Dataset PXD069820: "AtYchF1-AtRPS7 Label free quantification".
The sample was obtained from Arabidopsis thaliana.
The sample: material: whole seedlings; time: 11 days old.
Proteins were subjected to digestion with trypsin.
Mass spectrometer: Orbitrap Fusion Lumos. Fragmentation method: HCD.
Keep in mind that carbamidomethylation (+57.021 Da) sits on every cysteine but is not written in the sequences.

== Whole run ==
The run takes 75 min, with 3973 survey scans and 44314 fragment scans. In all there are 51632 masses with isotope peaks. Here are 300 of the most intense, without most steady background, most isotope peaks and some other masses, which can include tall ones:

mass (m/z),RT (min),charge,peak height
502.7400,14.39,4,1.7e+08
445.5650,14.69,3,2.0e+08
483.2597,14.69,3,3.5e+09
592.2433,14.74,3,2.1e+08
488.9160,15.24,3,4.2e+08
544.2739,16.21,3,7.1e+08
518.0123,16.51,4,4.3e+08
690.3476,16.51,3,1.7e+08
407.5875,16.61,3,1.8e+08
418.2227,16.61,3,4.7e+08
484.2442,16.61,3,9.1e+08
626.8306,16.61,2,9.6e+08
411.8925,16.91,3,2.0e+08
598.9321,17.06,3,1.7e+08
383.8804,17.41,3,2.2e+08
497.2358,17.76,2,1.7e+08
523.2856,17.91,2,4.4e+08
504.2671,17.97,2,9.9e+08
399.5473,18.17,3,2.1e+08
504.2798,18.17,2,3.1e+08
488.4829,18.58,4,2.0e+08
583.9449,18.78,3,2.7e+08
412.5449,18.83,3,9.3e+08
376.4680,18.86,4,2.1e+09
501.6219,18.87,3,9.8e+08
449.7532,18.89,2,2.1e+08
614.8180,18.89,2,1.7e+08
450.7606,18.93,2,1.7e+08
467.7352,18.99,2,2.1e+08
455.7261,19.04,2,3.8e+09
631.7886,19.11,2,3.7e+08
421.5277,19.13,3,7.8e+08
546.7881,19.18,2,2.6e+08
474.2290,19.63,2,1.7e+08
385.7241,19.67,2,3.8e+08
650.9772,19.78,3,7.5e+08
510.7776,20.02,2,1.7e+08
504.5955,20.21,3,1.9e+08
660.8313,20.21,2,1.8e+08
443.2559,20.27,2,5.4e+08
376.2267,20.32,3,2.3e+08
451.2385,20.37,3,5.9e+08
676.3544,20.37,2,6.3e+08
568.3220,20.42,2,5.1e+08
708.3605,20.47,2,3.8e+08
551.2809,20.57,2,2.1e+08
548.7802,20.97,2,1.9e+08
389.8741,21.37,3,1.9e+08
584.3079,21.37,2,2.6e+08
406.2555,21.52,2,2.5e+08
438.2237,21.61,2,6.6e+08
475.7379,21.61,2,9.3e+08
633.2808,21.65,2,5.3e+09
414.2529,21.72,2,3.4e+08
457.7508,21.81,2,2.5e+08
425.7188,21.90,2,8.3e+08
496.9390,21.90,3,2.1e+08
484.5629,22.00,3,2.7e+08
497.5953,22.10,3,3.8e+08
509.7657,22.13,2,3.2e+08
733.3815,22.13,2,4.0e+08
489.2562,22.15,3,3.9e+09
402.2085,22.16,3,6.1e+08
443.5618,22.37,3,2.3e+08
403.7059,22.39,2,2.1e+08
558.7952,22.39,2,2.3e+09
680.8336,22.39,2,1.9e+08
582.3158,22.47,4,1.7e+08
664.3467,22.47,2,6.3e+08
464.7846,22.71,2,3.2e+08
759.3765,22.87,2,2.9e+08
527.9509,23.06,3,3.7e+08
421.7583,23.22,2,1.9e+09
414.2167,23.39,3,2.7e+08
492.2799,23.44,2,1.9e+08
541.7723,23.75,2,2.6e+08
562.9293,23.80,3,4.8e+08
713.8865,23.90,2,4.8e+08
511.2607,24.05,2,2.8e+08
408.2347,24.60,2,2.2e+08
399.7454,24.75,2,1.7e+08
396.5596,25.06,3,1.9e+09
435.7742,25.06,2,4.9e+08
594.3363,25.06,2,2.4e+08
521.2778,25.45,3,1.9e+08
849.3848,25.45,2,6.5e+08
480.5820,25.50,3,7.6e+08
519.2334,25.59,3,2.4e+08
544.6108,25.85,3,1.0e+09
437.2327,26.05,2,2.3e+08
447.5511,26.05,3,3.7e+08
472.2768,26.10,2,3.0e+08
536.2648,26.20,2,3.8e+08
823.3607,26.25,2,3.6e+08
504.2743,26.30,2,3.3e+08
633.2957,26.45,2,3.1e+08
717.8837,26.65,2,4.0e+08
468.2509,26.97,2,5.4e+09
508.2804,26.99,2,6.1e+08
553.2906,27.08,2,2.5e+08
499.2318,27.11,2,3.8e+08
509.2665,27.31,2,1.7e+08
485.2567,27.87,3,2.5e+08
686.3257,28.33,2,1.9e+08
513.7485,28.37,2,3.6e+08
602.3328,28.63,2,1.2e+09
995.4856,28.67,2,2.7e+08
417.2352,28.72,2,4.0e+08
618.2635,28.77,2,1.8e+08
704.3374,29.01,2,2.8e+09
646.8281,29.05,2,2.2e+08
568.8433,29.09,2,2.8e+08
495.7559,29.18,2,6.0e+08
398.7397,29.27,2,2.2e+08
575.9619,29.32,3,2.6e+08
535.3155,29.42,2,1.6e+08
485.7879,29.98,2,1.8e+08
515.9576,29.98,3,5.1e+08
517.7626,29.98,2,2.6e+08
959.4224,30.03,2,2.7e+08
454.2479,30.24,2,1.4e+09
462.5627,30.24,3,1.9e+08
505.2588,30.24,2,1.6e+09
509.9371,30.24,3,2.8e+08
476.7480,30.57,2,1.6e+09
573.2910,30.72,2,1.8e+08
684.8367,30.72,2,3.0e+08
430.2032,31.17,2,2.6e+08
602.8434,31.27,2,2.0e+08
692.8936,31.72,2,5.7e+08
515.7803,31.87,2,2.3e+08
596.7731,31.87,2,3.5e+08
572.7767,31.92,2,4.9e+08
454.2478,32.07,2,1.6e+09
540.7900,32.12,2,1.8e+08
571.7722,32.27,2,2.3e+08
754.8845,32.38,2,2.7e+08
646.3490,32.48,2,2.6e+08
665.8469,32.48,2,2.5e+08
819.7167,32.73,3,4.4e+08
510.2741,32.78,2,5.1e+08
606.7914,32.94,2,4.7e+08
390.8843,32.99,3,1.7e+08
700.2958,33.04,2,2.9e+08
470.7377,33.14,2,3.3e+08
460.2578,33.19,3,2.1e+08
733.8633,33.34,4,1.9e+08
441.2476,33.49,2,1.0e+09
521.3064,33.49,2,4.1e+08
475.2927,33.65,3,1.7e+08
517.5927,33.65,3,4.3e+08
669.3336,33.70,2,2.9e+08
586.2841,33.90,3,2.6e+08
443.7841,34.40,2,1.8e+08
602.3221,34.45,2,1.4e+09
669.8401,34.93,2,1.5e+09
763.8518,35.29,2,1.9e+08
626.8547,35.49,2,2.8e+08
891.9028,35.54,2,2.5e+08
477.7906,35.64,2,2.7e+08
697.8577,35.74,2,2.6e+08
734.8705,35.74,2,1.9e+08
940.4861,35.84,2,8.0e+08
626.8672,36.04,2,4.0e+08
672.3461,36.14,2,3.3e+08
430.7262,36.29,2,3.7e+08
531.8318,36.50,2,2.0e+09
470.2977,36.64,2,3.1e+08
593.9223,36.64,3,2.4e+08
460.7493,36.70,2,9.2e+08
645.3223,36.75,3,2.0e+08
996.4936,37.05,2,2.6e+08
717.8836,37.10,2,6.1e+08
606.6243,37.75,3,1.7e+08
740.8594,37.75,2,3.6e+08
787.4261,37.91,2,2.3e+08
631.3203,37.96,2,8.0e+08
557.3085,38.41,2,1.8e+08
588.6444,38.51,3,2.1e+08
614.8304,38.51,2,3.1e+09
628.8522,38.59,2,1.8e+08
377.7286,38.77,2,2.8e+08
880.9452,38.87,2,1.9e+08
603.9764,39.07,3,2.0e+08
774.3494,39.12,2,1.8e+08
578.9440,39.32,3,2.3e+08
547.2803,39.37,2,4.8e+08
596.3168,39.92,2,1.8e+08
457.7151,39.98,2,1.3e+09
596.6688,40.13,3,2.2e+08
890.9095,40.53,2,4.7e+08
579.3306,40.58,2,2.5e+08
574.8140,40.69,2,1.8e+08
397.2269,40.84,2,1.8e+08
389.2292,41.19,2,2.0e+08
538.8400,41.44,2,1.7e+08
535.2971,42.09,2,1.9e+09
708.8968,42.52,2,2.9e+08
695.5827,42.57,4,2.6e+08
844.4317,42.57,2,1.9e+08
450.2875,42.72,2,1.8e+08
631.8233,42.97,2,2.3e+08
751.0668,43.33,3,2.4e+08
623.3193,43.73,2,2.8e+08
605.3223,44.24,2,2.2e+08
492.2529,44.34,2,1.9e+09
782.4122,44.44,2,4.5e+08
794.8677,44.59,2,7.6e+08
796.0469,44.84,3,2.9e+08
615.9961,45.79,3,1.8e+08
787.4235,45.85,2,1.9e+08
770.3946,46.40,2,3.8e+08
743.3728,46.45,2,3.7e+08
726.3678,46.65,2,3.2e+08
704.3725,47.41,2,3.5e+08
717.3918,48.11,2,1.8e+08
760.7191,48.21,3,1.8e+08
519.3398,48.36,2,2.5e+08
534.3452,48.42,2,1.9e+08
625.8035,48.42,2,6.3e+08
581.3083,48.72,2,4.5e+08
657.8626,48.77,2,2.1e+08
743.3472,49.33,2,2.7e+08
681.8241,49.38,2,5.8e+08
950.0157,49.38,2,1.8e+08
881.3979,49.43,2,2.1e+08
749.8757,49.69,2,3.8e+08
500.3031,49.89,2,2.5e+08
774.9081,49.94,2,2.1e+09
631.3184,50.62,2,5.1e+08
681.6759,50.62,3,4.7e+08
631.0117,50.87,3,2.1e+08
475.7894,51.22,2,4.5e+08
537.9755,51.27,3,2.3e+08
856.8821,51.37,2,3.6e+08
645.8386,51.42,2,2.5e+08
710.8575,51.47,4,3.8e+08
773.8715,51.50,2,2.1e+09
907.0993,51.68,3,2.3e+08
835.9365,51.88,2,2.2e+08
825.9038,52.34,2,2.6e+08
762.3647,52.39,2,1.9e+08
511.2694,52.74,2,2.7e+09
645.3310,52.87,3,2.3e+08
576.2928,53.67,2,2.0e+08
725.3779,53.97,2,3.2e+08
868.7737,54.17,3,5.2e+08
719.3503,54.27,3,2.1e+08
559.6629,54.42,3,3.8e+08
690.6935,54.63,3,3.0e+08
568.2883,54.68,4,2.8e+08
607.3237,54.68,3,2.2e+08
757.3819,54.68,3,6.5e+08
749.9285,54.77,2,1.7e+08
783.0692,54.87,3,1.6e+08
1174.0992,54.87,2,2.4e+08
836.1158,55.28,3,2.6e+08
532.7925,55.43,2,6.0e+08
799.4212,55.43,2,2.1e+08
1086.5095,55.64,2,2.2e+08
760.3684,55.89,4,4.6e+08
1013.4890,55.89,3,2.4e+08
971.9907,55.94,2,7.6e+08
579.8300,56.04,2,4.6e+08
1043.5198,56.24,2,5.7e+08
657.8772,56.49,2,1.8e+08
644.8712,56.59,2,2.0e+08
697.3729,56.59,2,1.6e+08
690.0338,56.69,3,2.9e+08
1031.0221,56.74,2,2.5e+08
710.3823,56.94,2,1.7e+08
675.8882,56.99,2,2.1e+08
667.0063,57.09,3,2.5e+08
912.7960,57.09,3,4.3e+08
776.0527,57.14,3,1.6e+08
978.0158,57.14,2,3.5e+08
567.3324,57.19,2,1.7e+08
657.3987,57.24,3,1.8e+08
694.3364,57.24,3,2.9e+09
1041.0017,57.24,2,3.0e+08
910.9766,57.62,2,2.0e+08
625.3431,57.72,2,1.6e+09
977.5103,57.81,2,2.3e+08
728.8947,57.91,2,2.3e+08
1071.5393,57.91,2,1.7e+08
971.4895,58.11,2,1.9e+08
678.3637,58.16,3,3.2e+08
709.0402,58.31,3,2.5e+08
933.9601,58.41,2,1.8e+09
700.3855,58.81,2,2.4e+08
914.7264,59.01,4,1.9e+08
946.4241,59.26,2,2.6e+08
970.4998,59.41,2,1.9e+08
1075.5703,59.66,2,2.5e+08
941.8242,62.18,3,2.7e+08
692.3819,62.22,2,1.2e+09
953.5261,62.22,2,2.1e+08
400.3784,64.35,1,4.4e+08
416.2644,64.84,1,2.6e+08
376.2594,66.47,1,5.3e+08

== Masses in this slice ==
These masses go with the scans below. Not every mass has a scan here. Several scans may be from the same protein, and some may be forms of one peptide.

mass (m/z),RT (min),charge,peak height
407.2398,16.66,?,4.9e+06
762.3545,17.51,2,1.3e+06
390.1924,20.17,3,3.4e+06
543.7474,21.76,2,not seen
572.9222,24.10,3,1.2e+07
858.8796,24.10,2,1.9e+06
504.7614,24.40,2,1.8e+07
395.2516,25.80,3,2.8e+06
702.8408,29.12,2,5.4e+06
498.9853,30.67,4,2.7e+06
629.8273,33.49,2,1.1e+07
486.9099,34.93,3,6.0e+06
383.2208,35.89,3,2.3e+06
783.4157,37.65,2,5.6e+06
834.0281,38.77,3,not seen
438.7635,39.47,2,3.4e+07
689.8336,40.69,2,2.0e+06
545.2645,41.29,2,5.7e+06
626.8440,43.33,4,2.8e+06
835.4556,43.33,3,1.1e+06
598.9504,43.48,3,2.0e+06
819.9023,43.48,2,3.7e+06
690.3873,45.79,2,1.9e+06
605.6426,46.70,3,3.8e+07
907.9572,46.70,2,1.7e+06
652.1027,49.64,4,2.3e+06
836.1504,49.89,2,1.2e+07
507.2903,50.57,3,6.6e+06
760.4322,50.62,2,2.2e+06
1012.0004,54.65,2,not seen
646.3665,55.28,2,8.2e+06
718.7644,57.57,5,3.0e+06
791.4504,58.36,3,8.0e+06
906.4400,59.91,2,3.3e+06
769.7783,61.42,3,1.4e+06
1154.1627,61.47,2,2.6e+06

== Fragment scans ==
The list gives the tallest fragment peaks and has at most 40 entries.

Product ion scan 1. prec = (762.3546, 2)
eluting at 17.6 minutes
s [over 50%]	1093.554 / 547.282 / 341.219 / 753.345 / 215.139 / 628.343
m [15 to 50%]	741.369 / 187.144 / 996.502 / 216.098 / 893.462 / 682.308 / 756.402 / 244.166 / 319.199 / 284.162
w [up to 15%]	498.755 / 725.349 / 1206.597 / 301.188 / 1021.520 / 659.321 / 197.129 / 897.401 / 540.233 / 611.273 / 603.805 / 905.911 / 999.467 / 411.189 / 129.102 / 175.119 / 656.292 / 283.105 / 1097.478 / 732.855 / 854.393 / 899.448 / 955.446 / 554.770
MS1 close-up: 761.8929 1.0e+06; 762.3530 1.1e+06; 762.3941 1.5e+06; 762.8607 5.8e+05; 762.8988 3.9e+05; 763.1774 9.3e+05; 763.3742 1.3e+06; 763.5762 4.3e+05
Possible identities:
- LANQGSETDDFQAK, 60%
- EGGGGGGGTMHHGGARK selected as M+1, 10%
The evidence is split between these peptides.
Source protein: hypothetical protein (AT9943_LOCUS391, A0A7G2DRC6), if the peptide is right
Matched peaks (best match):
ion	m/z
y(1)-H2O	129.102
y(10)-H2O^2	540.233
b(7)-H2O	682.308
parent-H2O^2	753.345
y(10)	1097.478
Apparently also in the isolation window: LTSQPPSEEAAAPPK, charge 2, m/z 761.89; its peaks: b(2) 215.139, y(2) 244.166, y(3) 341.219, y(9) 899.448, y(10) 996.502, y(11) 1093.554

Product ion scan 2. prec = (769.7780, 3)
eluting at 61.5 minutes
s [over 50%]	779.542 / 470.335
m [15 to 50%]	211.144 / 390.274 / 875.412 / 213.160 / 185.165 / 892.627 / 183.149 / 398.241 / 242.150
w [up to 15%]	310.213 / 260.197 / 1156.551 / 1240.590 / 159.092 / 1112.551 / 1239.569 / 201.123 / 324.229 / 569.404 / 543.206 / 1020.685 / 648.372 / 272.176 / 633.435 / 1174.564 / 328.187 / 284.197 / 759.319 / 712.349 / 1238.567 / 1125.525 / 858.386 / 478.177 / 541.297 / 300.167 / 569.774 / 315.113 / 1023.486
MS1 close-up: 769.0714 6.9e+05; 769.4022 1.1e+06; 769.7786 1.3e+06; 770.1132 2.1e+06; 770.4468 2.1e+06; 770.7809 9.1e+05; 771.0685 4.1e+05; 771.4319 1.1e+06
Possible identities:
- LVANPGCYPTTIQLPLVPLLK, 99%
Source protein: Probable N-acetyl-gamma-glutamyl-phosphate reductase, chloroplastic (At2g19940, Q93Z70)
Matched peaks:
ion	m/z
internal-LP-CO	183.149
a(2)	185.165
internal-LP	211.144
b(2)	213.160
internal-IQ	242.150
y(2)	260.197
b(3)	284.197
internal-PLV	310.213
internal-PGC	315.113
internal-LPL	324.229
y(7)^2	390.274
b(4)	398.241
y(4)	470.335
internal-PGCY	478.177
internal-PTTIQ	541.297
y(5)	569.404
internal-PLVPLL	633.435
b(7)	712.349
y(7)	779.542
b(8)-NH3	858.386
b(8)	875.412
y(8)	892.627
y(9)	1020.685
b(11)-H2O	1156.551
b(11)	1174.564

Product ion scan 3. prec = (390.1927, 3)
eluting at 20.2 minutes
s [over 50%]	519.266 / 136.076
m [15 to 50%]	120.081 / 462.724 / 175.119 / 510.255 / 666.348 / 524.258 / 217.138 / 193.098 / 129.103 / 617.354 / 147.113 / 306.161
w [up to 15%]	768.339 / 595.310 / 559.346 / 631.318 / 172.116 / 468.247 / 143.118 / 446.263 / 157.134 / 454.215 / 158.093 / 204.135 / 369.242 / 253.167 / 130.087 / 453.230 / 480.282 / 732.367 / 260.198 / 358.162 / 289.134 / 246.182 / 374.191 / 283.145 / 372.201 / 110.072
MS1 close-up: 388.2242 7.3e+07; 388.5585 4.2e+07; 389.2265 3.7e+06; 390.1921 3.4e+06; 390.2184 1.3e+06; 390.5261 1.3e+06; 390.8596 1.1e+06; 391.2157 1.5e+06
Possible identities:
- MIREEGFMR, 99%
Source protein: Probable NADH dehydrogenase [ubiquinone] 1 alpha subcomplex subunit 12 (At3g03100, Q9M9M9)
Matched peaks:
ion	m/z
F immonium	120.081
y(1)-NH3	158.093
y(1)	175.119
a(2)	217.138
y(2)-NH3	289.134
y(2)	306.161
y(3)	453.230
y(7)-NH3^2	454.215
y(7)^2	462.724
y(4)	510.255
y(8)^2	519.266
y(6)	768.339

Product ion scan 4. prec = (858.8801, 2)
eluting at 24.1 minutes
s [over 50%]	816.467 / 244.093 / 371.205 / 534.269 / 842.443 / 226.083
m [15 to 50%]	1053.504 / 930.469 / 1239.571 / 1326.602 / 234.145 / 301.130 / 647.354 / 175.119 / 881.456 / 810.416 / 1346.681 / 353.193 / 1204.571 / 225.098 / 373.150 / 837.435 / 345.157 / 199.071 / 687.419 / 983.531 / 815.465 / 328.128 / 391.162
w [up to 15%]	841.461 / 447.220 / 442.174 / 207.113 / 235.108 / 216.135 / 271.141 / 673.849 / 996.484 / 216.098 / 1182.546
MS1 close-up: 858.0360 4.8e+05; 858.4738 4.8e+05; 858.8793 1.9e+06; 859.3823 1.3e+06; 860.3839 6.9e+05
Possible identities:
- ENFSGEGDAYIYHSK, 99%
Source protein: Probable NADH dehydrogenase [ubiquinone] 1 alpha subcomplex subunit 12 (At3g03100, Q9M9M9)
Matched peaks:
ion	m/z
internal-FS-CO	207.113
a(2)	216.098
y(2)-H2O	216.135
internal-HS	225.098
b(2)-H2O	226.083
y(2)	234.145
internal-FS	235.108
b(2)	244.093
internal-YH	301.130
y(3)-H2O	353.193
y(3)	371.205
b(3)-H2O	373.150
b(3)	391.162
y(4)	534.269
y(5)	647.354
y(6)	810.416
y(7)	881.456
y(8)	996.484
y(9)	1053.504
y(10)	1182.546
y(11)	1239.571
y(12)	1326.602

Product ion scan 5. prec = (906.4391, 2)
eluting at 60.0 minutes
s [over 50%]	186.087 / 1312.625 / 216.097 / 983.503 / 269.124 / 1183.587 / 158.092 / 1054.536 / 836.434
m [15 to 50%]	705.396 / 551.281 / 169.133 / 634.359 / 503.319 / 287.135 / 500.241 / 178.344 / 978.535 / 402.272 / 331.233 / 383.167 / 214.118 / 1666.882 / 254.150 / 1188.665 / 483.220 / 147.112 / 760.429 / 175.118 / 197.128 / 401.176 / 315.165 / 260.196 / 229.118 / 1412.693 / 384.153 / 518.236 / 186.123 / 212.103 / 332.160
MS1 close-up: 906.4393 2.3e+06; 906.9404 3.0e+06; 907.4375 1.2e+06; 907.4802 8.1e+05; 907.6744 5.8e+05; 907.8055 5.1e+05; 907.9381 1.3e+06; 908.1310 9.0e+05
Possible identities:
- NATNVEEAFMAMTAAIK, 99%
Source protein: Ras-related protein RABD2b (RABD2B, Q9FPJ4) (or a close relative)
Matched peaks:
ion	m/z
y(1)	147.112
a(2)	158.092
b(2)	186.087
internal-NV-CO	186.123
internal-NV	214.118
internal-TN	216.097
internal-VE	229.118
y(2)	260.196
b(3)-H2O	269.124
b(3)	287.135
internal-TNV	315.165
y(3)	331.233
b(4)-H2O	383.167
b(4)-NH3	384.153
b(4)	401.176
y(4)	402.272
b(5)-NH3	483.220
b(5)	500.241
y(5)	503.319
y(6)	634.359
y(7)	705.396
y(8)	836.434
y(9)	983.503
y(10)	1054.536
y(11)	1183.587
y(12)	1312.625

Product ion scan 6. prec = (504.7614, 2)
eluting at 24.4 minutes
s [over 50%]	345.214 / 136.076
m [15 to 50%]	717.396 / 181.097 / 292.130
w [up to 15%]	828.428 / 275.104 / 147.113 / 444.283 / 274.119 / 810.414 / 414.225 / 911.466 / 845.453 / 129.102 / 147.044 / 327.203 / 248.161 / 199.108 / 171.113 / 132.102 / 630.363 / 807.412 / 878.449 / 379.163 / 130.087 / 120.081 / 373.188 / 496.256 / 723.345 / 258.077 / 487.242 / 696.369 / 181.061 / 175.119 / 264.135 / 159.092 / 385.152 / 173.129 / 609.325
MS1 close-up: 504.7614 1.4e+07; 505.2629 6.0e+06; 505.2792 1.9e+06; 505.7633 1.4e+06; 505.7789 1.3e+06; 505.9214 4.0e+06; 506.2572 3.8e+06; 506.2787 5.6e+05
Possible identities:
- YQSWVPTK, 99%
Source protein: Probable NADH dehydrogenase [ubiquinone] 1 alpha subcomplex subunit 12 (At3g03100, Q9M9M9)
Matched peaks:
ion	m/z
y(1)-H2O	129.102
y(1)-NH3	130.087
Y immonium	136.076
y(1)	147.113
W immonium	159.092
internal-PT-CO	171.113
internal-PT-H2O	181.097
internal-PT	199.108
y(2)	248.161
a(2)	264.135
b(2)-H2O	274.119
b(2)-NH3	275.104
b(2)	292.130
y(3)-H2O	327.203
y(3)	345.214
internal-SWV	373.188
b(3)	379.163
y(7)-H2O^2	414.225
y(4)	444.283
y(5)	630.363
y(6)	717.396
y(7)-NH3	828.428
y(7)	845.453

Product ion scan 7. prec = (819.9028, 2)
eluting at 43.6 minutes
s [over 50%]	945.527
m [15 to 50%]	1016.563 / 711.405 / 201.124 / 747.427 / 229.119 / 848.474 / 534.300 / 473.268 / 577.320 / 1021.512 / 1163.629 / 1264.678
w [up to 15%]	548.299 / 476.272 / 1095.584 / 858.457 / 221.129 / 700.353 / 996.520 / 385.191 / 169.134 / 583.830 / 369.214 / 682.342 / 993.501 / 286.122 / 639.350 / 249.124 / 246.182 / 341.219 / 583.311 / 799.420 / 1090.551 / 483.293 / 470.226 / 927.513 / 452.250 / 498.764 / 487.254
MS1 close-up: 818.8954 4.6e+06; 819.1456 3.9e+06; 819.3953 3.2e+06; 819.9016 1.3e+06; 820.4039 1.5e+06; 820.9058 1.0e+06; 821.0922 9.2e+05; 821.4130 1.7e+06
Possible identities:
- GMQSTIYVEMAPGVR, 60%
Source protein: Probable N-acetyl-gamma-glutamyl-phosphate reductase, chloroplastic (At2g19940, Q93Z70), if the peptide is right
Matched peaks:
ion	m/z
y(8)	858.457
y(9)	1021.512

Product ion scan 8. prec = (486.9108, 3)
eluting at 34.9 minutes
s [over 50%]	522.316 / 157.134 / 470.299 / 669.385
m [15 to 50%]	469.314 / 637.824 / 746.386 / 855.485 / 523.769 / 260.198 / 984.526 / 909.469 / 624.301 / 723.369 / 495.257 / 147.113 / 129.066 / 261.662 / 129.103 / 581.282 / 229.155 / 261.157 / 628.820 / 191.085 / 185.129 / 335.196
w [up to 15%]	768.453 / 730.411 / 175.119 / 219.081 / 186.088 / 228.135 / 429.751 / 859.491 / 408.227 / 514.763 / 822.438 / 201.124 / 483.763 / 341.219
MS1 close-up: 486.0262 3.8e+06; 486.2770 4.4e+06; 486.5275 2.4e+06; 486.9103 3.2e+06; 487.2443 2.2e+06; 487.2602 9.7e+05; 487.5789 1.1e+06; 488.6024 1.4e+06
Possible identities:
- AGQSMESVFPHLR, 99%
Source protein: Probable N-acetyl-gamma-glutamyl-phosphate reductase, chloroplastic (At2g19940, Q93Z70)
Matched peaks:
ion	m/z
b(2)	129.066
y(1)	175.119
y(4)^2	261.662
y(5)^2	335.196
y(8)-H2O^2	483.763
y(4)	522.316
y(5)	669.385
y(6)	768.453
y(7)	855.485
y(8)	984.526
Apparently also in the isolation window: ALIDHSVVESFGGK, charge 3, m/z 486.93; its peaks: y(1) 147.113, b(2) 185.129, y(3) 261.157, y(4) 408.227, y(5) 495.257, y(6) 624.301, y(7) 723.369, y(8) 822.438, y(9) 909.469

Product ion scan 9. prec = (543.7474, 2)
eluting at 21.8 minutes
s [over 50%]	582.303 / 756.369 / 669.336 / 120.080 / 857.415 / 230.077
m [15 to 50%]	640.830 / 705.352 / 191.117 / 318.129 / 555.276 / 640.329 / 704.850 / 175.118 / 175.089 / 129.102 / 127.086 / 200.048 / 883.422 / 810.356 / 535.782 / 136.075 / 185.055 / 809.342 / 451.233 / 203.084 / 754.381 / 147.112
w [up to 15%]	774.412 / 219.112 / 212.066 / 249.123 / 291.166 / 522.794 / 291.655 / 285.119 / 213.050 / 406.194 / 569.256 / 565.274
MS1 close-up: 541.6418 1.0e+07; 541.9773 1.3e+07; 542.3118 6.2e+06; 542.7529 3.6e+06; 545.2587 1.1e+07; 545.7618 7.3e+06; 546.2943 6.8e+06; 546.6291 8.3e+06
Possible identities:
- DNTSSPYFR, 99%
Source protein: Peptidyl-prolyl cis-trans isomerase CYP26-2, chloroplastic (CYP26-2, F4HTT6)
Matched peaks:
ion	m/z
F immonium	120.080
Y immonium	136.075
y(1)	175.118
b(2)-H2O	212.066
b(2)-NH3	213.050
b(2)	230.077
y(4)^2	291.655
y(4)-NH3	565.274
y(4)	582.303
y(5)	669.336
y(6)	756.369
y(7)	857.415

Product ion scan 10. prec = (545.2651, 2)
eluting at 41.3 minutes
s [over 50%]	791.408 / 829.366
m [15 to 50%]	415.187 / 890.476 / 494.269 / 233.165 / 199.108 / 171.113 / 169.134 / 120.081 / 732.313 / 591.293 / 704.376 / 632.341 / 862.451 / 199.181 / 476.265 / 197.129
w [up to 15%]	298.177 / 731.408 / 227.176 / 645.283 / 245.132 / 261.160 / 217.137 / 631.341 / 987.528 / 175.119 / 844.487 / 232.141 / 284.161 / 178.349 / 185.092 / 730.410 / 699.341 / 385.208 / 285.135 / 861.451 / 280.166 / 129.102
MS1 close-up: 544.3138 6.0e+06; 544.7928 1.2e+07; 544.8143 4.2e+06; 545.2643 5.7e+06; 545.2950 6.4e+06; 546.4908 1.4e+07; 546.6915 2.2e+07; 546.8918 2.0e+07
Possible identities:
- IFPSFCYR, 98%
Source protein: Defensin-like protein 193 (ATTI2, O22866)
Matched peaks:
ion	m/z
F immonium	120.081
y(1)	175.119
a(2)	233.165
b(2)	261.160
y(6)^2	415.187
y(4)	645.283
y(5)	732.313
y(6)	829.366
Apparently also in the isolation window: TPVSLDMLGR, charge 2, m/z 544.79; its peaks: b(2) 199.108, y(2) 232.141, b(3) 298.177, b(4) 385.208, y(4) 476.265, y(5) 591.293, y(6) 704.376, y(7) 791.408, y(8) 890.476, y(9) 987.528

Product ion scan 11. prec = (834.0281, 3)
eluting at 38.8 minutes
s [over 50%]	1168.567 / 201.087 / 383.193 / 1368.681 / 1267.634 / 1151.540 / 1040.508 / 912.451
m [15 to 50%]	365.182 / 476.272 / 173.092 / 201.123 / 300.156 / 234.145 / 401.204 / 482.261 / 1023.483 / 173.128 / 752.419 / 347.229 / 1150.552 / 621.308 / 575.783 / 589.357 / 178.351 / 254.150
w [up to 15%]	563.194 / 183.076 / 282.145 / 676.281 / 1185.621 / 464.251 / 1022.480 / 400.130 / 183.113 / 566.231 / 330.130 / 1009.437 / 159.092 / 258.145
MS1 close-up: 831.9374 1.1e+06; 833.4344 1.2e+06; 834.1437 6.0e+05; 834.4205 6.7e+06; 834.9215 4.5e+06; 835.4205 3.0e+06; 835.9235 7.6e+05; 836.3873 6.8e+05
Possible identities:
- AEEIADDMNKMELEDNDTPYR selected as M+1, 25%
Source protein: Protein TIC 56, chloroplastic (TIC56, Q7Y1W1), if the peptide is right
Matched peaks:
ion	m/z
a(2)	173.092
b(2)-H2O	183.076
b(2)	201.087
b(3)	330.130
y(8)	1009.437

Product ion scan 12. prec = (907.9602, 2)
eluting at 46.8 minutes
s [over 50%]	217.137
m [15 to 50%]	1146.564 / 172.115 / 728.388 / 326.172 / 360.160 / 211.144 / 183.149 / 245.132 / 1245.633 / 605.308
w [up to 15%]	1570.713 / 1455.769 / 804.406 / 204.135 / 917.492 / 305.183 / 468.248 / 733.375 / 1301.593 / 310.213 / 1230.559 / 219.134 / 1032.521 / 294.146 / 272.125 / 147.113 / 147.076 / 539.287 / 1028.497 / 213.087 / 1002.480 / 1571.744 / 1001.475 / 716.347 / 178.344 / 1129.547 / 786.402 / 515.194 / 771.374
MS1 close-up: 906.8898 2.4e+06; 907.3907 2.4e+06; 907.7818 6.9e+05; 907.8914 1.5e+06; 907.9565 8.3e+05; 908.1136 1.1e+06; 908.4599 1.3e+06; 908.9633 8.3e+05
Possible identities:
- MIDPLVNDLAQHYTGK, 99%
Source protein: Thioredoxin M2, chloroplastic (TRXM2, Q9SEU8)
Matched peaks:
ion	m/z
y(1)	147.113
internal-PL-CO	183.149
y(2)	204.135
internal-PL	211.144
internal-DP	213.087
a(2)	217.137
b(2)	245.132
y(3)	305.183
internal-PLV	310.213
internal-IDP	326.172
b(3)	360.160
y(4)	468.248
internal-PLVND	539.287
y(5)	605.308
y(6)-NH3	716.347
y(13)^2	728.388
y(6)	733.375
y(7)-H2O	786.402
y(7)	804.406
y(8)	917.492
y(9)	1032.521
y(10)-NH3	1129.547
y(10)	1146.564
y(11)	1245.633
y(13)	1455.769

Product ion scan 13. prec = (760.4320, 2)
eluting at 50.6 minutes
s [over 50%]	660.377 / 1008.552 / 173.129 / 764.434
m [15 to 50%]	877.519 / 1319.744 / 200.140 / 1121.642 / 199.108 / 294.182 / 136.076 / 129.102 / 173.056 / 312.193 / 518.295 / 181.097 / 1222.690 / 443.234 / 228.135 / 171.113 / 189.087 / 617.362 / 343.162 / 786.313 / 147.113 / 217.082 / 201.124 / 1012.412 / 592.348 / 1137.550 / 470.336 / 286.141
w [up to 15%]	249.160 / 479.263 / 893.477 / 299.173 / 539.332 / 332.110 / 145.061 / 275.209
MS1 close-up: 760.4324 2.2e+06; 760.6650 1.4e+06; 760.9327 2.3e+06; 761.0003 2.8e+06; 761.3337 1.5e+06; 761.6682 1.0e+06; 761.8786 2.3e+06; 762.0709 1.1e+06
Possible identities:
- SIPTIMIFVGGEKK, 99%
Source protein: Thioredoxin M2, chloroplastic (TRXM2, Q9SEU8)
Matched peaks:
ion	m/z
y(1)-H2O	129.102
y(1)	147.113
internal-PT-CO	171.113
a(2)	173.129
internal-PT-H2O	181.097
internal-PT	199.108
b(2)	201.124
y(2)	275.209
internal-IPT-H2O	294.182
internal-IPT	312.193
internal-VGGE	343.162
internal-PTIM	443.234
y(5)	518.295
y(6)	617.362
y(12)^2	660.377
y(7)	764.434
y(8)	877.519
y(9)	1008.552
y(10)	1121.642
y(11)	1222.690
y(12)	1319.744

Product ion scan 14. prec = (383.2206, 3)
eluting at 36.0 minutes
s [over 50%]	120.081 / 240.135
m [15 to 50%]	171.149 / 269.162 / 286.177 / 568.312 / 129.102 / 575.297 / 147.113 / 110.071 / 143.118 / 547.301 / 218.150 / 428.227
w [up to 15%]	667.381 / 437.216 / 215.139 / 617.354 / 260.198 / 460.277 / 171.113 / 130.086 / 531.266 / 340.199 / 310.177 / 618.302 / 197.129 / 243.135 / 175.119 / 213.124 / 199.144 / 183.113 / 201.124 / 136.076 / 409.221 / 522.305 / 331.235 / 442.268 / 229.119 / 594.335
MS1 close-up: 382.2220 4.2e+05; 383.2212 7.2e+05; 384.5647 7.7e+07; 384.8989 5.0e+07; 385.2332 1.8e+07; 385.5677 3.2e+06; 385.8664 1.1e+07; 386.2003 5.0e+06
Possible identities:
- DRVGFLEIAK, 99%
Source protein: DM2 domain-containing protein (At2g14880, A0A5S9WY68)
Matched peaks:
ion	m/z
F immonium	120.081
y(1)-H2O	129.102
y(1)-NH3	130.086
y(1)	147.113
y(2)-NH3	201.124
y(2)	218.150
y(3)	331.235
b(7)^2	409.221
b(4)	428.227
y(4)-H2O	442.268
y(4)	460.277
a(5)	547.301
b(5)	575.297

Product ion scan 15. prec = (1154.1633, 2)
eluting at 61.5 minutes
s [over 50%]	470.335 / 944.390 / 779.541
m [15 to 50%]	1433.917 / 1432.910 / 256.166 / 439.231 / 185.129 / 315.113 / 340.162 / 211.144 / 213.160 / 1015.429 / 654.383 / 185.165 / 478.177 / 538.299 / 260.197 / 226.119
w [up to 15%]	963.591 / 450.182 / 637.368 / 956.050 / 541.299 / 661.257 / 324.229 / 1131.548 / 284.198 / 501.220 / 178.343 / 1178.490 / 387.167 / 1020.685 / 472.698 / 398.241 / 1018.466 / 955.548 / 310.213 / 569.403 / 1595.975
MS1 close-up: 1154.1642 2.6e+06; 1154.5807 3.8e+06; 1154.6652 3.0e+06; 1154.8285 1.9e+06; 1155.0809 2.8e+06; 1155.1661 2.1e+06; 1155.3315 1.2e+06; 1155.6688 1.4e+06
Same neutral mass as scan 2, in a different charge state and at about the same time. Shared peaks include scan 2's b(2), b(3), b(4), y(2), y(4), y(5), y(7) and y(9).
Possible identities:
- LVANPGCYPTTIQLPLVPLLK, 99%
Source protein: Probable N-acetyl-gamma-glutamyl-phosphate reductase, chloroplastic (At2g19940, Q93Z70)
Matched peaks:
ion	m/z
a(2)	185.165
b(2)	213.160
y(2)	260.197
b(3)	284.198
internal-PLV	310.213
internal-PGC	315.113
internal-LPL	324.229
internal-ANPG	340.162
b(4)	398.241
y(4)	470.335
internal-PGCY	478.177
internal-PTTIQ	541.299
y(5)	569.403
internal-PTTIQL	654.383
y(7)	779.541
y(17)^2	955.548
y(17)^2 M+1	956.050
y(9)	1020.685
y(13)	1432.910
y(13) M+1	1433.917
y(14)	1595.975

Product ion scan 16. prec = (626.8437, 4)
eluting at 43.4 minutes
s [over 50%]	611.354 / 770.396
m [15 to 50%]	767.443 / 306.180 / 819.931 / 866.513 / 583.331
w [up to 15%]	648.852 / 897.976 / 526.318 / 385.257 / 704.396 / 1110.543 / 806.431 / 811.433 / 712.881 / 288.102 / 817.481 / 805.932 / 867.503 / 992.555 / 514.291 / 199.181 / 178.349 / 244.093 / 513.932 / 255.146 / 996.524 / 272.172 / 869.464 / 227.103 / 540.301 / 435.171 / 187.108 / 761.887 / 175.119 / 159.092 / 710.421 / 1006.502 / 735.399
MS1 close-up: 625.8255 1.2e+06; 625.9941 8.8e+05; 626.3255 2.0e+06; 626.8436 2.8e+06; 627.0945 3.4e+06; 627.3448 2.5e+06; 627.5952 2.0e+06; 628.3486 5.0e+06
Possible identities:
- GIMKPRPVSQAMQDVVGVPEIPR, 99%
Source protein: a variant or close relative of DM2 domain-containing protein (At2g14880, A0A5S9WY68)
Matched peaks:
ion	m/z
y(1)	175.119
internal-VS	187.108
internal-PE	227.103
internal-QD	244.093
y(2)-NH3	255.146
y(2)	272.172
y(5)^2	306.180
y(3)	385.257
b(14)^3	513.932
b(11)^2	583.331
y(5)	611.354
b(12)^2	648.852
y(6)	710.421
b(13)^2	712.881
b(14)-NH3^2	761.887
y(7)	767.443
b(14)^2	770.396
b(15)^2	819.931
y(8)	866.513
b(16)^2	869.464
b(17)^2	897.976

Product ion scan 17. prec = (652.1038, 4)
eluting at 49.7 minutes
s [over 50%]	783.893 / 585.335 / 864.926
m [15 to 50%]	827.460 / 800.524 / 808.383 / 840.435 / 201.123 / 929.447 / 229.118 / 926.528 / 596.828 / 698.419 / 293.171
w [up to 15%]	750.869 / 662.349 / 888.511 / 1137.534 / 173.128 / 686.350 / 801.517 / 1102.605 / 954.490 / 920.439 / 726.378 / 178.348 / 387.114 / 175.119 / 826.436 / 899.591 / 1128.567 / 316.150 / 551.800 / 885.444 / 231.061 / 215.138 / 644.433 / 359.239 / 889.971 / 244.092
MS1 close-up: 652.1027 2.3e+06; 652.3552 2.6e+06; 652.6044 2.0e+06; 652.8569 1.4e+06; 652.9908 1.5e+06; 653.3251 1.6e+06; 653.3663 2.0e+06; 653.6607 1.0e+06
Possible identities:
- GIMKPRPVSPEMQDIVELPEIAR, 90%
Source protein: DM2 domain-containing protein (At2g14880, A0A5S9WY68)
Matched peaks:
ion	m/z
y(1)	175.119
internal-DI-CO	201.123
internal-DI	229.118
internal-QD	244.092
y(5)^2	293.171
y(3)	359.239
y(5)	585.335
b(11)^2	596.828
b(12)^2	662.349
y(6)	698.419
b(13)^2	726.378
b(14)^2	783.893
y(7)	827.460
b(15)^2	840.435
b(16)^2	889.971
y(8)	926.528
b(17)^2	954.490

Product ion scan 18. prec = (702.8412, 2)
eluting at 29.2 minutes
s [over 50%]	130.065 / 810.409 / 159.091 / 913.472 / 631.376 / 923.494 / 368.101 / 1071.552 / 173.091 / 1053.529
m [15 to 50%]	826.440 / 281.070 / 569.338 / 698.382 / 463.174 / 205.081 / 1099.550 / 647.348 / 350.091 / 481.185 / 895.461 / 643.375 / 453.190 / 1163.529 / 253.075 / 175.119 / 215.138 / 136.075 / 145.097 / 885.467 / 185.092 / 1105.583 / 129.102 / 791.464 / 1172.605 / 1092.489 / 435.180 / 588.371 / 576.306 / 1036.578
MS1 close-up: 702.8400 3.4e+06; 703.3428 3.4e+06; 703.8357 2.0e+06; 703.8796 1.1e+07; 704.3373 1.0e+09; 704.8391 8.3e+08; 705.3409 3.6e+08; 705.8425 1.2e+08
Possible identities:
- VRDVVEQSWTAD, 99%
Source protein: Ubiquitin-conjugating enzyme E2 1 (UBC1, P25865)
Matched peaks:
ion	m/z
W immonium	159.091
y(2)	205.081
b(5)	569.338
b(6)	698.382
b(7)	826.440
b(8)-H2O	895.461
b(8)	913.472
a(9)	1071.552
b(9)	1099.550

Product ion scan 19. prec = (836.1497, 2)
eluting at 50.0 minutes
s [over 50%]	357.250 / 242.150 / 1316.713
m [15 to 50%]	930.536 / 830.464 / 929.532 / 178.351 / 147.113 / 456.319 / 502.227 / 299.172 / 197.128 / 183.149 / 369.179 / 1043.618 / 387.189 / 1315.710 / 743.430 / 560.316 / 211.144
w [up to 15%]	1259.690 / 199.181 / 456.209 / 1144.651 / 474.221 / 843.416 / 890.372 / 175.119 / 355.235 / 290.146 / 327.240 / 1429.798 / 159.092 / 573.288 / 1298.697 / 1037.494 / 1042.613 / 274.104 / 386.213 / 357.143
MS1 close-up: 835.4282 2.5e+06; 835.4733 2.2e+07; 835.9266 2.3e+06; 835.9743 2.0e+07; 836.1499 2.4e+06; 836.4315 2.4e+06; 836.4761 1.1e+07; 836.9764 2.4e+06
Possible identities: unidentified
Some peaks fit a peptide that may have been co-isolated: GAIIGDTIVSGTEVPIK, charge 2, m/z 835.47; its peaks: y(1) 147.113, b(3) 242.150, b(4) 355.235, y(3) 357.250, y(4) 456.319, y(7) 743.430, y(8) 830.464, y(9) 929.532, y(10) 1042.613, y(13) 1315.710

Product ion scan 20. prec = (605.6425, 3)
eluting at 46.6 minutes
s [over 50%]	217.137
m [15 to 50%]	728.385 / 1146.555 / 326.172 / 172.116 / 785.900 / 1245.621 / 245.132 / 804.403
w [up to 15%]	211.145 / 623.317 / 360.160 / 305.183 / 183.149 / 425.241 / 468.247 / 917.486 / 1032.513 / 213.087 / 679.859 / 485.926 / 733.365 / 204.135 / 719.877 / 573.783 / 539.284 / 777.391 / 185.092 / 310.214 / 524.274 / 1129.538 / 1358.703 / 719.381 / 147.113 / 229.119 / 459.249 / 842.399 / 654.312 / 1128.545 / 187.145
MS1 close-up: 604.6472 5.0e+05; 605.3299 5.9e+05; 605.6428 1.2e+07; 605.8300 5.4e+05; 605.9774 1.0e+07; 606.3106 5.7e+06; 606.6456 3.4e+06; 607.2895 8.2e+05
The same neutral mass as scan 12, in a different charge state and at about the same time. Shared peaks include scan 12's y(4), y(6), y(7), y(8), y(9), y(10), y(11) and y(13)^2.
Possible identities:
- MIDPLVNDLAQHYTGK, 99%
Source protein: Thioredoxin M2, chloroplastic (TRXM2, Q9SEU8)
Matched peaks:
ion	m/z
y(1)	147.113
internal-PL-CO	183.149
internal-DP-CO	185.092
y(2)	204.135
internal-PL	211.145
internal-DP	213.087
a(2)	217.137
internal-ID	229.119
b(2)	245.132
y(3)	305.183
internal-PLV	310.214
internal-IDP	326.172
b(3)	360.160
internal-DPLV	425.241
y(8)^2	459.249
y(4)	468.247
y(13)^3	485.926
internal-PLVND	539.284
y(10)^2	573.783
y(11)^2	623.317
y(12)^2	679.859
y(13)-H2O^2	719.381
y(13)-NH3^2	719.877
y(13)^2	728.385
y(6)	733.365
y(14)-NH3^2	777.391
y(14)^2	785.900
y(7)	804.403
y(8)	917.486
y(9)	1032.513
y(10)-H2O	1128.545
y(10)-NH3	1129.538
y(10)	1146.555
y(11)	1245.621
y(12)	1358.703

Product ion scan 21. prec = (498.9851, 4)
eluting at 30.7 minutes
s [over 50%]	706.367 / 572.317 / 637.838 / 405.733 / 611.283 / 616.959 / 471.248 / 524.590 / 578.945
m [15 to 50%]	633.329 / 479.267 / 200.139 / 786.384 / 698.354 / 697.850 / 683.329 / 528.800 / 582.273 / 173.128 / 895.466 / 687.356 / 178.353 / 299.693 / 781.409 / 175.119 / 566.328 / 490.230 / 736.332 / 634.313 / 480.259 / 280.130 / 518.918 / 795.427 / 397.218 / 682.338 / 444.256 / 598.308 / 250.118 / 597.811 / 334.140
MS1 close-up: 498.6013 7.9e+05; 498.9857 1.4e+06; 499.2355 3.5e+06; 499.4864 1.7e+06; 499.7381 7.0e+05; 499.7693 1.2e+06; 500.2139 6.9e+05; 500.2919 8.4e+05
Possible identities:
- GSNYCHMSVFPDRIPGR, 99%
Source protein: Probable N-acetyl-gamma-glutamyl-phosphate reductase, chloroplastic (At2g19940, Q93Z70)
Matched peaks:
ion	m/z
y(1)	175.119
y(5)^2	299.693
y(7)-NH3^2	397.218
y(7)^2	405.733
y(12)^3	471.248
y(8)^2	479.267
y(13)^3	524.590
y(9)^2	528.800
y(10)^2	572.317
y(14)^3	578.945
y(15)^3	616.959
y(11)^2	637.838
y(12)-NH3^2	697.850
y(12)-NH3^2 M+1	698.354
y(12)^2	706.367
y(13)^2	786.384

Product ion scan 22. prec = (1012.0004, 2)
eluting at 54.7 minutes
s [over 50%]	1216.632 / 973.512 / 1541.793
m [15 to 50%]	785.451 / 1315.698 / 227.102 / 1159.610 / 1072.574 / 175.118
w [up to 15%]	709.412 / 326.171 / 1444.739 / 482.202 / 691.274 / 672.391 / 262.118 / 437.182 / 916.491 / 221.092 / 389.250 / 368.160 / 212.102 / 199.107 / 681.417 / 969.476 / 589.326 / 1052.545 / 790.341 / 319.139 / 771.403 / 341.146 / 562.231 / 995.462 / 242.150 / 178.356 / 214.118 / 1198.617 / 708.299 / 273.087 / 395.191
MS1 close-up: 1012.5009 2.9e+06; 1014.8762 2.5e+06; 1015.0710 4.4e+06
Possible identities:
- YGFNPEVGSVGMPVAETIR, 99%
Source protein: Mannosylglycoprotein endo-beta-mannosidase (EBM, Q75W54)
Matched peaks:
ion	m/z
y(1)	175.118
internal-PE-CO	199.107
internal-NP	212.102
b(2)	221.092
internal-PE	227.102
internal-FN	262.118
internal-GFN	319.139
internal-PEV	326.171
internal-NPE	341.146
b(3)	368.160
y(3)	389.250
b(4)	482.202
b(5)-NH3	562.231
y(5)	589.326
b(6)-NH3	691.274
b(6)	708.299
y(15)^2	771.403
y(7)	785.451
b(7)-NH3	790.341
y(8)	916.491
y(9)	973.512
y(10)	1072.574
y(11)	1159.610
y(12)-H2O	1198.617
y(12)	1216.632
y(13)	1315.698
y(14)	1444.739
y(15)	1541.793

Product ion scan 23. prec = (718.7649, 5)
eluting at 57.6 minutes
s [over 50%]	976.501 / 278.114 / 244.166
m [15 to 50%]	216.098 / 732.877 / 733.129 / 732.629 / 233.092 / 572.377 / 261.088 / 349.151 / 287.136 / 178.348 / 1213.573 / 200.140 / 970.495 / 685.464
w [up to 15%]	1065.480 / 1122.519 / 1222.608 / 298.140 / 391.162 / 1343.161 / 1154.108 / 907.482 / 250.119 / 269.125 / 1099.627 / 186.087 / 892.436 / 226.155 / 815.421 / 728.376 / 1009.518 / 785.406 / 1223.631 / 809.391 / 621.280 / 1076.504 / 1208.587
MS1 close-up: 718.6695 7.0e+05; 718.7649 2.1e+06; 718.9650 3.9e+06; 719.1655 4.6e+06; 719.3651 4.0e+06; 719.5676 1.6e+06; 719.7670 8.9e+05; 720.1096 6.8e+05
Possible identities:
- YNASQVPAEWHGWLHFITDHTGDELLSLKPK, 90%
Source protein: Probable NADH dehydrogenase [ubiquinone] 1 alpha subcomplex subunit 12 (At3g03100, Q9M9M9)
Matched peaks:
ion	m/z
internal-NA	186.087
internal-SQ	216.098
y(2)-H2O	226.155
y(2)	244.166
a(2)	250.119
b(2)-NH3	261.088
internal-ASQ-H2O	269.125
b(2)	278.114
internal-ASQ	287.136
internal-PAE	298.140
b(3)	349.151
y(5)	572.377
internal-PAEWH	621.280
y(6)	685.464
y(21)^3	815.421
y(16)^2	907.482
y(25)^3	976.501
y(26)^3	1009.518
y(10)	1099.627
y(20)^2	1154.108

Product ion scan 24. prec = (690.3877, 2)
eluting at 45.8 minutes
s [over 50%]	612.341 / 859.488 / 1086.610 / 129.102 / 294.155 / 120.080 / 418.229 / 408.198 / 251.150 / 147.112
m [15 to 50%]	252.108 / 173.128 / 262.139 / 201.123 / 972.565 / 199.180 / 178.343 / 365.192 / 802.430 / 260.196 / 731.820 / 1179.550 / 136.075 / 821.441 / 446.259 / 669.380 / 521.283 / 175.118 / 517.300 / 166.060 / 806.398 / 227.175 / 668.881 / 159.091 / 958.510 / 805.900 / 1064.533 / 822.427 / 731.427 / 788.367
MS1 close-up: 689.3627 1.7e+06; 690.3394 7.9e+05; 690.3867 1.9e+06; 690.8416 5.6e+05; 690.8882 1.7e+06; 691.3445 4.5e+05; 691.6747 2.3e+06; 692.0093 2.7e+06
Possible identities:
- (+43.01)-IHNIGATLVGVDK, 90%
Source protein: Probable NADH dehydrogenase [ubiquinone] 1 alpha subcomplex subunit 12 (At3g03100, Q9M9M9)
Matched peaks:
ion	m/z
a(1)	129.102
y(1)	147.112
internal-HN	252.108
y(2)	262.139
b(2)	294.155
internal-HNI	365.192
b(3)	408.198
y(4)	418.229
y(5)	517.300
b(4)	521.283
y(12)^2	612.341
y(7)	731.427
y(9)	859.488
y(10)	972.565
y(11)	1086.610

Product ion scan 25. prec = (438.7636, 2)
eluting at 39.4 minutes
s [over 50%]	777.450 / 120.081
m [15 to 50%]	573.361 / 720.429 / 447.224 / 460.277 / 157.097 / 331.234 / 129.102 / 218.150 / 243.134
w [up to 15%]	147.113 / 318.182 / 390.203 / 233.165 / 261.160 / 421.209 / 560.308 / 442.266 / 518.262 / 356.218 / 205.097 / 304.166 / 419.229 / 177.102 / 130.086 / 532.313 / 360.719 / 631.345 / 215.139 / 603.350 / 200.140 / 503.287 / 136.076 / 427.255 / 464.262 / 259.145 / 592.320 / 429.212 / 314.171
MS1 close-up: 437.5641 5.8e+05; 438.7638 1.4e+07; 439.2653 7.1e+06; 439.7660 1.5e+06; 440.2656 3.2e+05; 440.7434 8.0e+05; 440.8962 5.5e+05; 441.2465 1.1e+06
Relative to scan 14, this peptide measures about 271.13 Da lighter. Shared peaks include that scan's y(1), y(2), y(3) and y(4). Moved by the same mass: scan 14's b(4) to 157.097 (b(2) here), b(5) to 304.166 (b(3) here).
Possible identities:
- VGFLEIAK, 99%
Source protein: DM2 domain-containing protein (At2g14880, A0A5S9WY68)
Matched peaks:
ion	m/z
F immonium	120.081
a(2)	129.102
y(1)-NH3	130.086
y(1)	147.113
b(2)	157.097
internal-GF-CO	177.102
y(2)-H2O	200.140
internal-GF	205.097
internal-LE-CO	215.139
y(2)	218.150
internal-FL-CO	233.165
internal-LE	243.134
internal-FL	261.160
b(3)	304.166
internal-EIA	314.171
internal-GFL	318.182
y(3)	331.234
internal-LEI	356.218
y(6)^2	360.719
internal-FLE	390.203
internal-LEIA	427.255
y(4)-H2O	442.266
internal-GFLE	447.224
y(4)	460.277
internal-FLEI	503.287
y(5)	573.361
y(6)	720.429
y(7)	777.450

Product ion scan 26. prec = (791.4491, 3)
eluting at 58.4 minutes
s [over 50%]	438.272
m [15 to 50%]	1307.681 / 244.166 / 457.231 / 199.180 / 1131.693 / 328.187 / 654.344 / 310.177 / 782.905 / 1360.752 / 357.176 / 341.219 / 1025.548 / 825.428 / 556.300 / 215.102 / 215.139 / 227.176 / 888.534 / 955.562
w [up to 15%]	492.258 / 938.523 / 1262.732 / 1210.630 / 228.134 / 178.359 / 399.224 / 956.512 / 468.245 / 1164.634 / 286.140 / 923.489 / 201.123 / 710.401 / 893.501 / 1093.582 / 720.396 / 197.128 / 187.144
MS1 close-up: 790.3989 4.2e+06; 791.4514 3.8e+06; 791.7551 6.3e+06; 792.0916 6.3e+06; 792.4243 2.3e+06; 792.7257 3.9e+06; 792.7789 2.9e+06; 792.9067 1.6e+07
Possible identities:
- LLGDVTIANGGVMPNIHSLLLPK, 60%
Source protein: Probable histone H2A.2 (At3g20670, Q9LHQ5), if the peptide is right
Matched peaks:
ion	m/z
a(2)	199.180
b(2)	227.176
y(2)	244.166
b(4)	399.224
b(12)-NH3	1093.582
y(10)	1131.693
y(11)	1262.732

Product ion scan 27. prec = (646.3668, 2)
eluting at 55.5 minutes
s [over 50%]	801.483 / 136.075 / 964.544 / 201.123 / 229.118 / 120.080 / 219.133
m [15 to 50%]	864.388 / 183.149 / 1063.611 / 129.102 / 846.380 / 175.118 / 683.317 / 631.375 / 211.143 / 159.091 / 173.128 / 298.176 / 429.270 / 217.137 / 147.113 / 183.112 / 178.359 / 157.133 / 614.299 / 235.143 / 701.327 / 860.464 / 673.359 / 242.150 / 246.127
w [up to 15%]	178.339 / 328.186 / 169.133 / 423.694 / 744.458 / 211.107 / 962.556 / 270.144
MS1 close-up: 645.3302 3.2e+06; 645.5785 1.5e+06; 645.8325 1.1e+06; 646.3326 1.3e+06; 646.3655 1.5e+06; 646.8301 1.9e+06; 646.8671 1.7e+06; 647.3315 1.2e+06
Possible identities:
- EVVYGLTEILR, 99%
Source protein: Probable N-acetyl-gamma-glutamyl-phosphate reductase, chloroplastic (At2g19940, Q93Z70)
Matched peaks:
ion	m/z
Y immonium	136.075
y(1)	175.118
a(2)	201.123
b(2)-H2O	211.107
b(2)	229.118
b(3)	328.186
y(5)	631.375
y(6)	744.458
y(7)	801.483
y(8)	964.544
y(9)	1063.611

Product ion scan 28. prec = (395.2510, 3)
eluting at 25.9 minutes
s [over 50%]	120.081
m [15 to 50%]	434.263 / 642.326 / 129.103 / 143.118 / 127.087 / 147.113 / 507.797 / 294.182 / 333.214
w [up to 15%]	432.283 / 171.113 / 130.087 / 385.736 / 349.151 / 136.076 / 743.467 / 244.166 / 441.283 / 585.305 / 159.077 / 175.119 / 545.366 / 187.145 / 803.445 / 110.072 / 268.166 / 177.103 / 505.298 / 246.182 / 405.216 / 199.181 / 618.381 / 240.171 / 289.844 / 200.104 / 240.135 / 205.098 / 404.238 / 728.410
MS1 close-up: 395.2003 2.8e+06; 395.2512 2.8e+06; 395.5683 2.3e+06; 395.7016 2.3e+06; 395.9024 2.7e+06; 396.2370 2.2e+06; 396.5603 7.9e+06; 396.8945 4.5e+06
Possible identities:
- AQKLPTLVSVK, 99%
Source protein: Probable N-acetyl-gamma-glutamyl-phosphate reductase, chloroplastic (At2g19940, Q93Z70)
Matched peaks:
ion	m/z
y(1)-H2O	129.103
y(1)-NH3	130.087
y(1)	147.113
b(2)	200.104
y(2)	246.182
y(3)	333.214
y(4)	432.283
b(4)	441.283
y(5)	545.366
y(7)	743.467

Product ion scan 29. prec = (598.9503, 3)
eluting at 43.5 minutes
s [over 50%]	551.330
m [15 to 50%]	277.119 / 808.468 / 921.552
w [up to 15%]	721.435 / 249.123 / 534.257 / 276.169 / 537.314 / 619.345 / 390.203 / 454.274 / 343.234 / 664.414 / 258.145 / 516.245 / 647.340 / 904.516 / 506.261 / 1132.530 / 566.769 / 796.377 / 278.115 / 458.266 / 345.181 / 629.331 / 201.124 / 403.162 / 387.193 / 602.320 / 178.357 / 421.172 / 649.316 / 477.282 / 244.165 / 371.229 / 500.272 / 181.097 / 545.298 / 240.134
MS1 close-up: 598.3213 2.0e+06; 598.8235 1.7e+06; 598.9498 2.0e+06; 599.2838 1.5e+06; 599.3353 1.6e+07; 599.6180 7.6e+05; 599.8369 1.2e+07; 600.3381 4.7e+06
Possible identities:
- YNASQVPAEWHGWLH, 40%
Source protein: Probable NADH dehydrogenase [ubiquinone] 1 alpha subcomplex subunit 12 (At3g03100, Q9M9M9), if the peptide is right
Matched peaks:
ion	m/z
b(2)	278.115
y(9)^2	566.769
y(5)	649.316
y(9)	1132.530

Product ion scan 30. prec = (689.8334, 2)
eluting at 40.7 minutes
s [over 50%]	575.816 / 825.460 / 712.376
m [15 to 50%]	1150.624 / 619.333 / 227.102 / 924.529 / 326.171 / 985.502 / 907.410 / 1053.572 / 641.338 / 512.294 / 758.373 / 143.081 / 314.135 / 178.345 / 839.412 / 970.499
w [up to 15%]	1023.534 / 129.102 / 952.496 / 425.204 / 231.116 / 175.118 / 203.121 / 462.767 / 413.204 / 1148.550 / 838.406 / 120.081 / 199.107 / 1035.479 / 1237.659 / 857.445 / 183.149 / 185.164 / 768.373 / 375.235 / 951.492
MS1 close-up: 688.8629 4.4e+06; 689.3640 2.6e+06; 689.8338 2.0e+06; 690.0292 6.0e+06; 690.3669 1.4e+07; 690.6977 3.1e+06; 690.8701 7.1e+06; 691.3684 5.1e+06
Possible identities:
- VMLQGWNYPDR, 90%
Source protein: Mannosylglycoprotein endo-beta-mannosidase (EBM, Q75W54)
Matched peaks:
ion	m/z
y(1)	175.118
a(2)	203.121
b(2)	231.116
y(7)	907.410
y(8)	1035.479
y(9)	1148.550
Apparently also in the isolation window: KVSVGQAQDGIGAVSFVYDK, charge 3, m/z 690.03; its peaks: y(3) 425.204, y(6) 758.373, y(7) 857.445, b(10) 970.499, y(9) 985.502

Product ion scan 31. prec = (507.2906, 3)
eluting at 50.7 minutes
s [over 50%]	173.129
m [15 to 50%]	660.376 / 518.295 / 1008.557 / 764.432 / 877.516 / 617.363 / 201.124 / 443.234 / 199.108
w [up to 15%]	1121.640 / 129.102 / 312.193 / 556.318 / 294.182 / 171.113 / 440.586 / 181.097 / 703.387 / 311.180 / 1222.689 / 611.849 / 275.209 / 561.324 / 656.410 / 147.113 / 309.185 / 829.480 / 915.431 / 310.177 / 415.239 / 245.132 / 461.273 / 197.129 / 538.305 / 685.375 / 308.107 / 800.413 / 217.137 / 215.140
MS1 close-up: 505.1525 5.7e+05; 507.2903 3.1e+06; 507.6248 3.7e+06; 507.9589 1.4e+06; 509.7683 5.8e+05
The same neutral mass as scan 13, at another charge and at about the same time. Recurring here: that scan's y(5), y(6), y(7), y(8), y(9), y(10), y(11) and y(12)^2.
Possible identities:
- SIPTIMIFVGGEKK, 99%
Source protein: Thioredoxin M2, chloroplastic (TRXM2, Q9SEU8)
Matched peaks:
ion	m/z
y(1)-H2O	129.102
y(1)	147.113
internal-PT-CO	171.113
a(2)	173.129
internal-PT-H2O	181.097
internal-TI-H2O	197.129
internal-PT	199.108
b(2)	201.124
internal-TI	215.140
internal-IM-CO	217.137
internal-IM	245.132
y(2)	275.209
internal-IPT-H2O	294.182
y(6)^2	309.185
internal-IPT	312.193
y(12)^3	440.586
internal-PTIM	443.234
y(4)	461.273
y(5)	518.295
internal-PTIMI	556.318
y(10)^2	561.324
y(11)^2	611.849
y(6)	617.363
y(12)^2	660.376
internal-PTIMIF	703.387
y(7)	764.432
y(8)	877.516
y(9)	1008.557
y(10)	1121.640
y(11)	1222.689

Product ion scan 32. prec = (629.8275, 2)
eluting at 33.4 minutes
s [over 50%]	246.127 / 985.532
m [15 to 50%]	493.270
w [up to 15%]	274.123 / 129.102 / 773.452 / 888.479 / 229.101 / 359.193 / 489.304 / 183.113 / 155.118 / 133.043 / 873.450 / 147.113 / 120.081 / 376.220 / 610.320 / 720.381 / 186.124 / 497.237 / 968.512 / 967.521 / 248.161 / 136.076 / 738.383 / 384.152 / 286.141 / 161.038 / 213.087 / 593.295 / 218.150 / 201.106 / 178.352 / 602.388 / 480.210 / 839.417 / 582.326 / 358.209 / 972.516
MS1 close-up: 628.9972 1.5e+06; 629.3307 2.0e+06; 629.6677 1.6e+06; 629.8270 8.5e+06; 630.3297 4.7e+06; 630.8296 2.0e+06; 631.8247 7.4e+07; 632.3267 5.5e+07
Possible identities:
- CLPDGNLLQTK, 99%
Source protein: Probable NADH dehydrogenase [ubiquinone] 1 alpha subcomplex subunit 12 (At3g03100, Q9M9M9)
Matched peaks:
ion	m/z
y(1)-H2O	129.102
a(1)	133.043
y(1)	147.113
internal-PD	213.087
a(2)	246.127
y(2)	248.161
b(2)	274.123
y(3)-H2O	358.209
y(3)-NH3	359.193
y(3)	376.220
internal-PDGN	384.152
y(4)	489.304
y(9)^2	493.270
internal-PDGNL	497.237
y(5)	602.388
internal-PDGNLL	610.320
y(7)	773.452
y(8)	888.479
y(9)-H2O	967.521
y(9)-NH3	968.512
y(9)	985.532

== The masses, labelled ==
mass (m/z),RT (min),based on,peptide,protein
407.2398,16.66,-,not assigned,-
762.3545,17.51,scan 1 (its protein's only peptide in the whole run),LANQGSETDDFQAK (uncertain),"hypothetical protein (A0A7G2DRC6), if the peptide is right (rests on one peptide)"
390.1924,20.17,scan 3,MIREEGFMR,At3g03100
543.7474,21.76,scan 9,DNTSSPYFR,CYP26-2
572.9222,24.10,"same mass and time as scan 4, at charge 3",ENFSGEGDAYIYHSK,At3g03100
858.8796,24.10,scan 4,ENFSGEGDAYIYHSK,At3g03100
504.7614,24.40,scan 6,YQSWVPTK,At3g03100
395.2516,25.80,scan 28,AQKLPTLVSVK,At2g19940
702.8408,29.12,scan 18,VRDVVEQSWTAD,UBC1
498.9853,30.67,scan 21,GSNYCHMSVFPDRIPGR,At2g19940
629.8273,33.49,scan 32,CLPDGNLLQTK,At3g03100
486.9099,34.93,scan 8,AGQSMESVFPHLR,At2g19940
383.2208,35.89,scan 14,DRVGFLEIAK,DM2 domain-containing protein (A0A5S9WY68)
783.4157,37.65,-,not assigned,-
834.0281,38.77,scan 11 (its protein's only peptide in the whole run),AEEIADDMNKMELEDNDTPYR selected as M+1 (only a guess),"TIC56, if the peptide is right (rests on one peptide)"
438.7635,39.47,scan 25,VGFLEIAK,DM2 domain-containing protein (A0A5S9WY68)
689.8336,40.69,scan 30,VMLQGWNYPDR,EBM
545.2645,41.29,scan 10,IFPSFCYR,ATTI2
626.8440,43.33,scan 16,GIMKPRPVSQAMQDVVGVPEIPR,a variant or close relative of DM2 domain-containing protein (A0A5S9WY68)
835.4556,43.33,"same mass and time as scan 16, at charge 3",GIMKPRPVSQAMQDVVGVPEIPR,a variant or close relative of DM2 domain-containing protein (A0A5S9WY68)
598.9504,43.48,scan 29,YNASQVPAEWHGWLH (only a guess),"At3g03100, if the peptide is right"
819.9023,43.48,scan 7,GMQSTIYVEMAPGVR (uncertain),"At2g19940, if the peptide is right"
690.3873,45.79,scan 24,(+43.01)-IHNIGATLVGVDK,At3g03100
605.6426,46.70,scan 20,MIDPLVNDLAQHYTGK,TRXM2
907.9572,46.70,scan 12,MIDPLVNDLAQHYTGK,TRXM2
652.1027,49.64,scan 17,GIMKPRPVSPEMQDIVELPEIAR,DM2 domain-containing protein (A0A5S9WY68)
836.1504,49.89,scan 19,not assigned,-
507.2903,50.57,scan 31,SIPTIMIFVGGEKK,TRXM2
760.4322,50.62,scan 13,SIPTIMIFVGGEKK,TRXM2
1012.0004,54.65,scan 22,YGFNPEVGSVGMPVAETIR,EBM
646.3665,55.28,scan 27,EVVYGLTEILR,At2g19940
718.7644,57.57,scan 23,YNASQVPAEWHGWLHFITDHTGDELLSLKPK,At3g03100
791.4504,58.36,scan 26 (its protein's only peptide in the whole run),LLGDVTIANGGVMPNIHSLLLPK (uncertain),"At3g20670, if the peptide is right (rests on one peptide)"
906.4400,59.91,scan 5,NATNVEEAFMAMTAAIK,RABD2B (or a close relative)
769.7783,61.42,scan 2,LVANPGCYPTTIQLPLVPLLK,At2g19940
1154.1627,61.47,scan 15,LVANPGCYPTTIQLPLVPLLK,At2g19940

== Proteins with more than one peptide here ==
- Scans 2, 8, 15, 21, 27 and 28: 5 peptides of Probable N-acetyl-gamma-glutamyl-phosphate reductase, chloroplastic (At2g19940, Q93Z70). These scans cover residues 95-118, 181-191, 199-219 and 344-360 of its 401 residues. Scan 7 may belong here too.
- Scans 3, 4, 6, 23, 24 and 32: 6 peptides of Probable NADH dehydrogenase [ubiquinone] 1 alpha subcomplex subunit 12 (At3g03100, Q9M9M9). These scans cover residues 24-56, 84-114, 122-136 and 150-157 of its 159 residues. Scan 29 may belong here too.
- Scans 12, 13, 20 and 31: 2 peptides of Thioredoxin M2, chloroplastic (TRXM2, Q9SEU8). These scans cover residues 115-130 and 152-165 of its 186 residues.
- Scans 14, 16, 17 and 25: 4 peptides of DM2 domain-containing protein (At2g14880, A0A5S9WY68) or of its close relatives.
- Scans 22 and 30: 2 peptides of Mannosylglycoprotein endo-beta-mannosidase (EBM, Q75W54). These scans cover residues 544-562 and 929-939 of its 944 residues.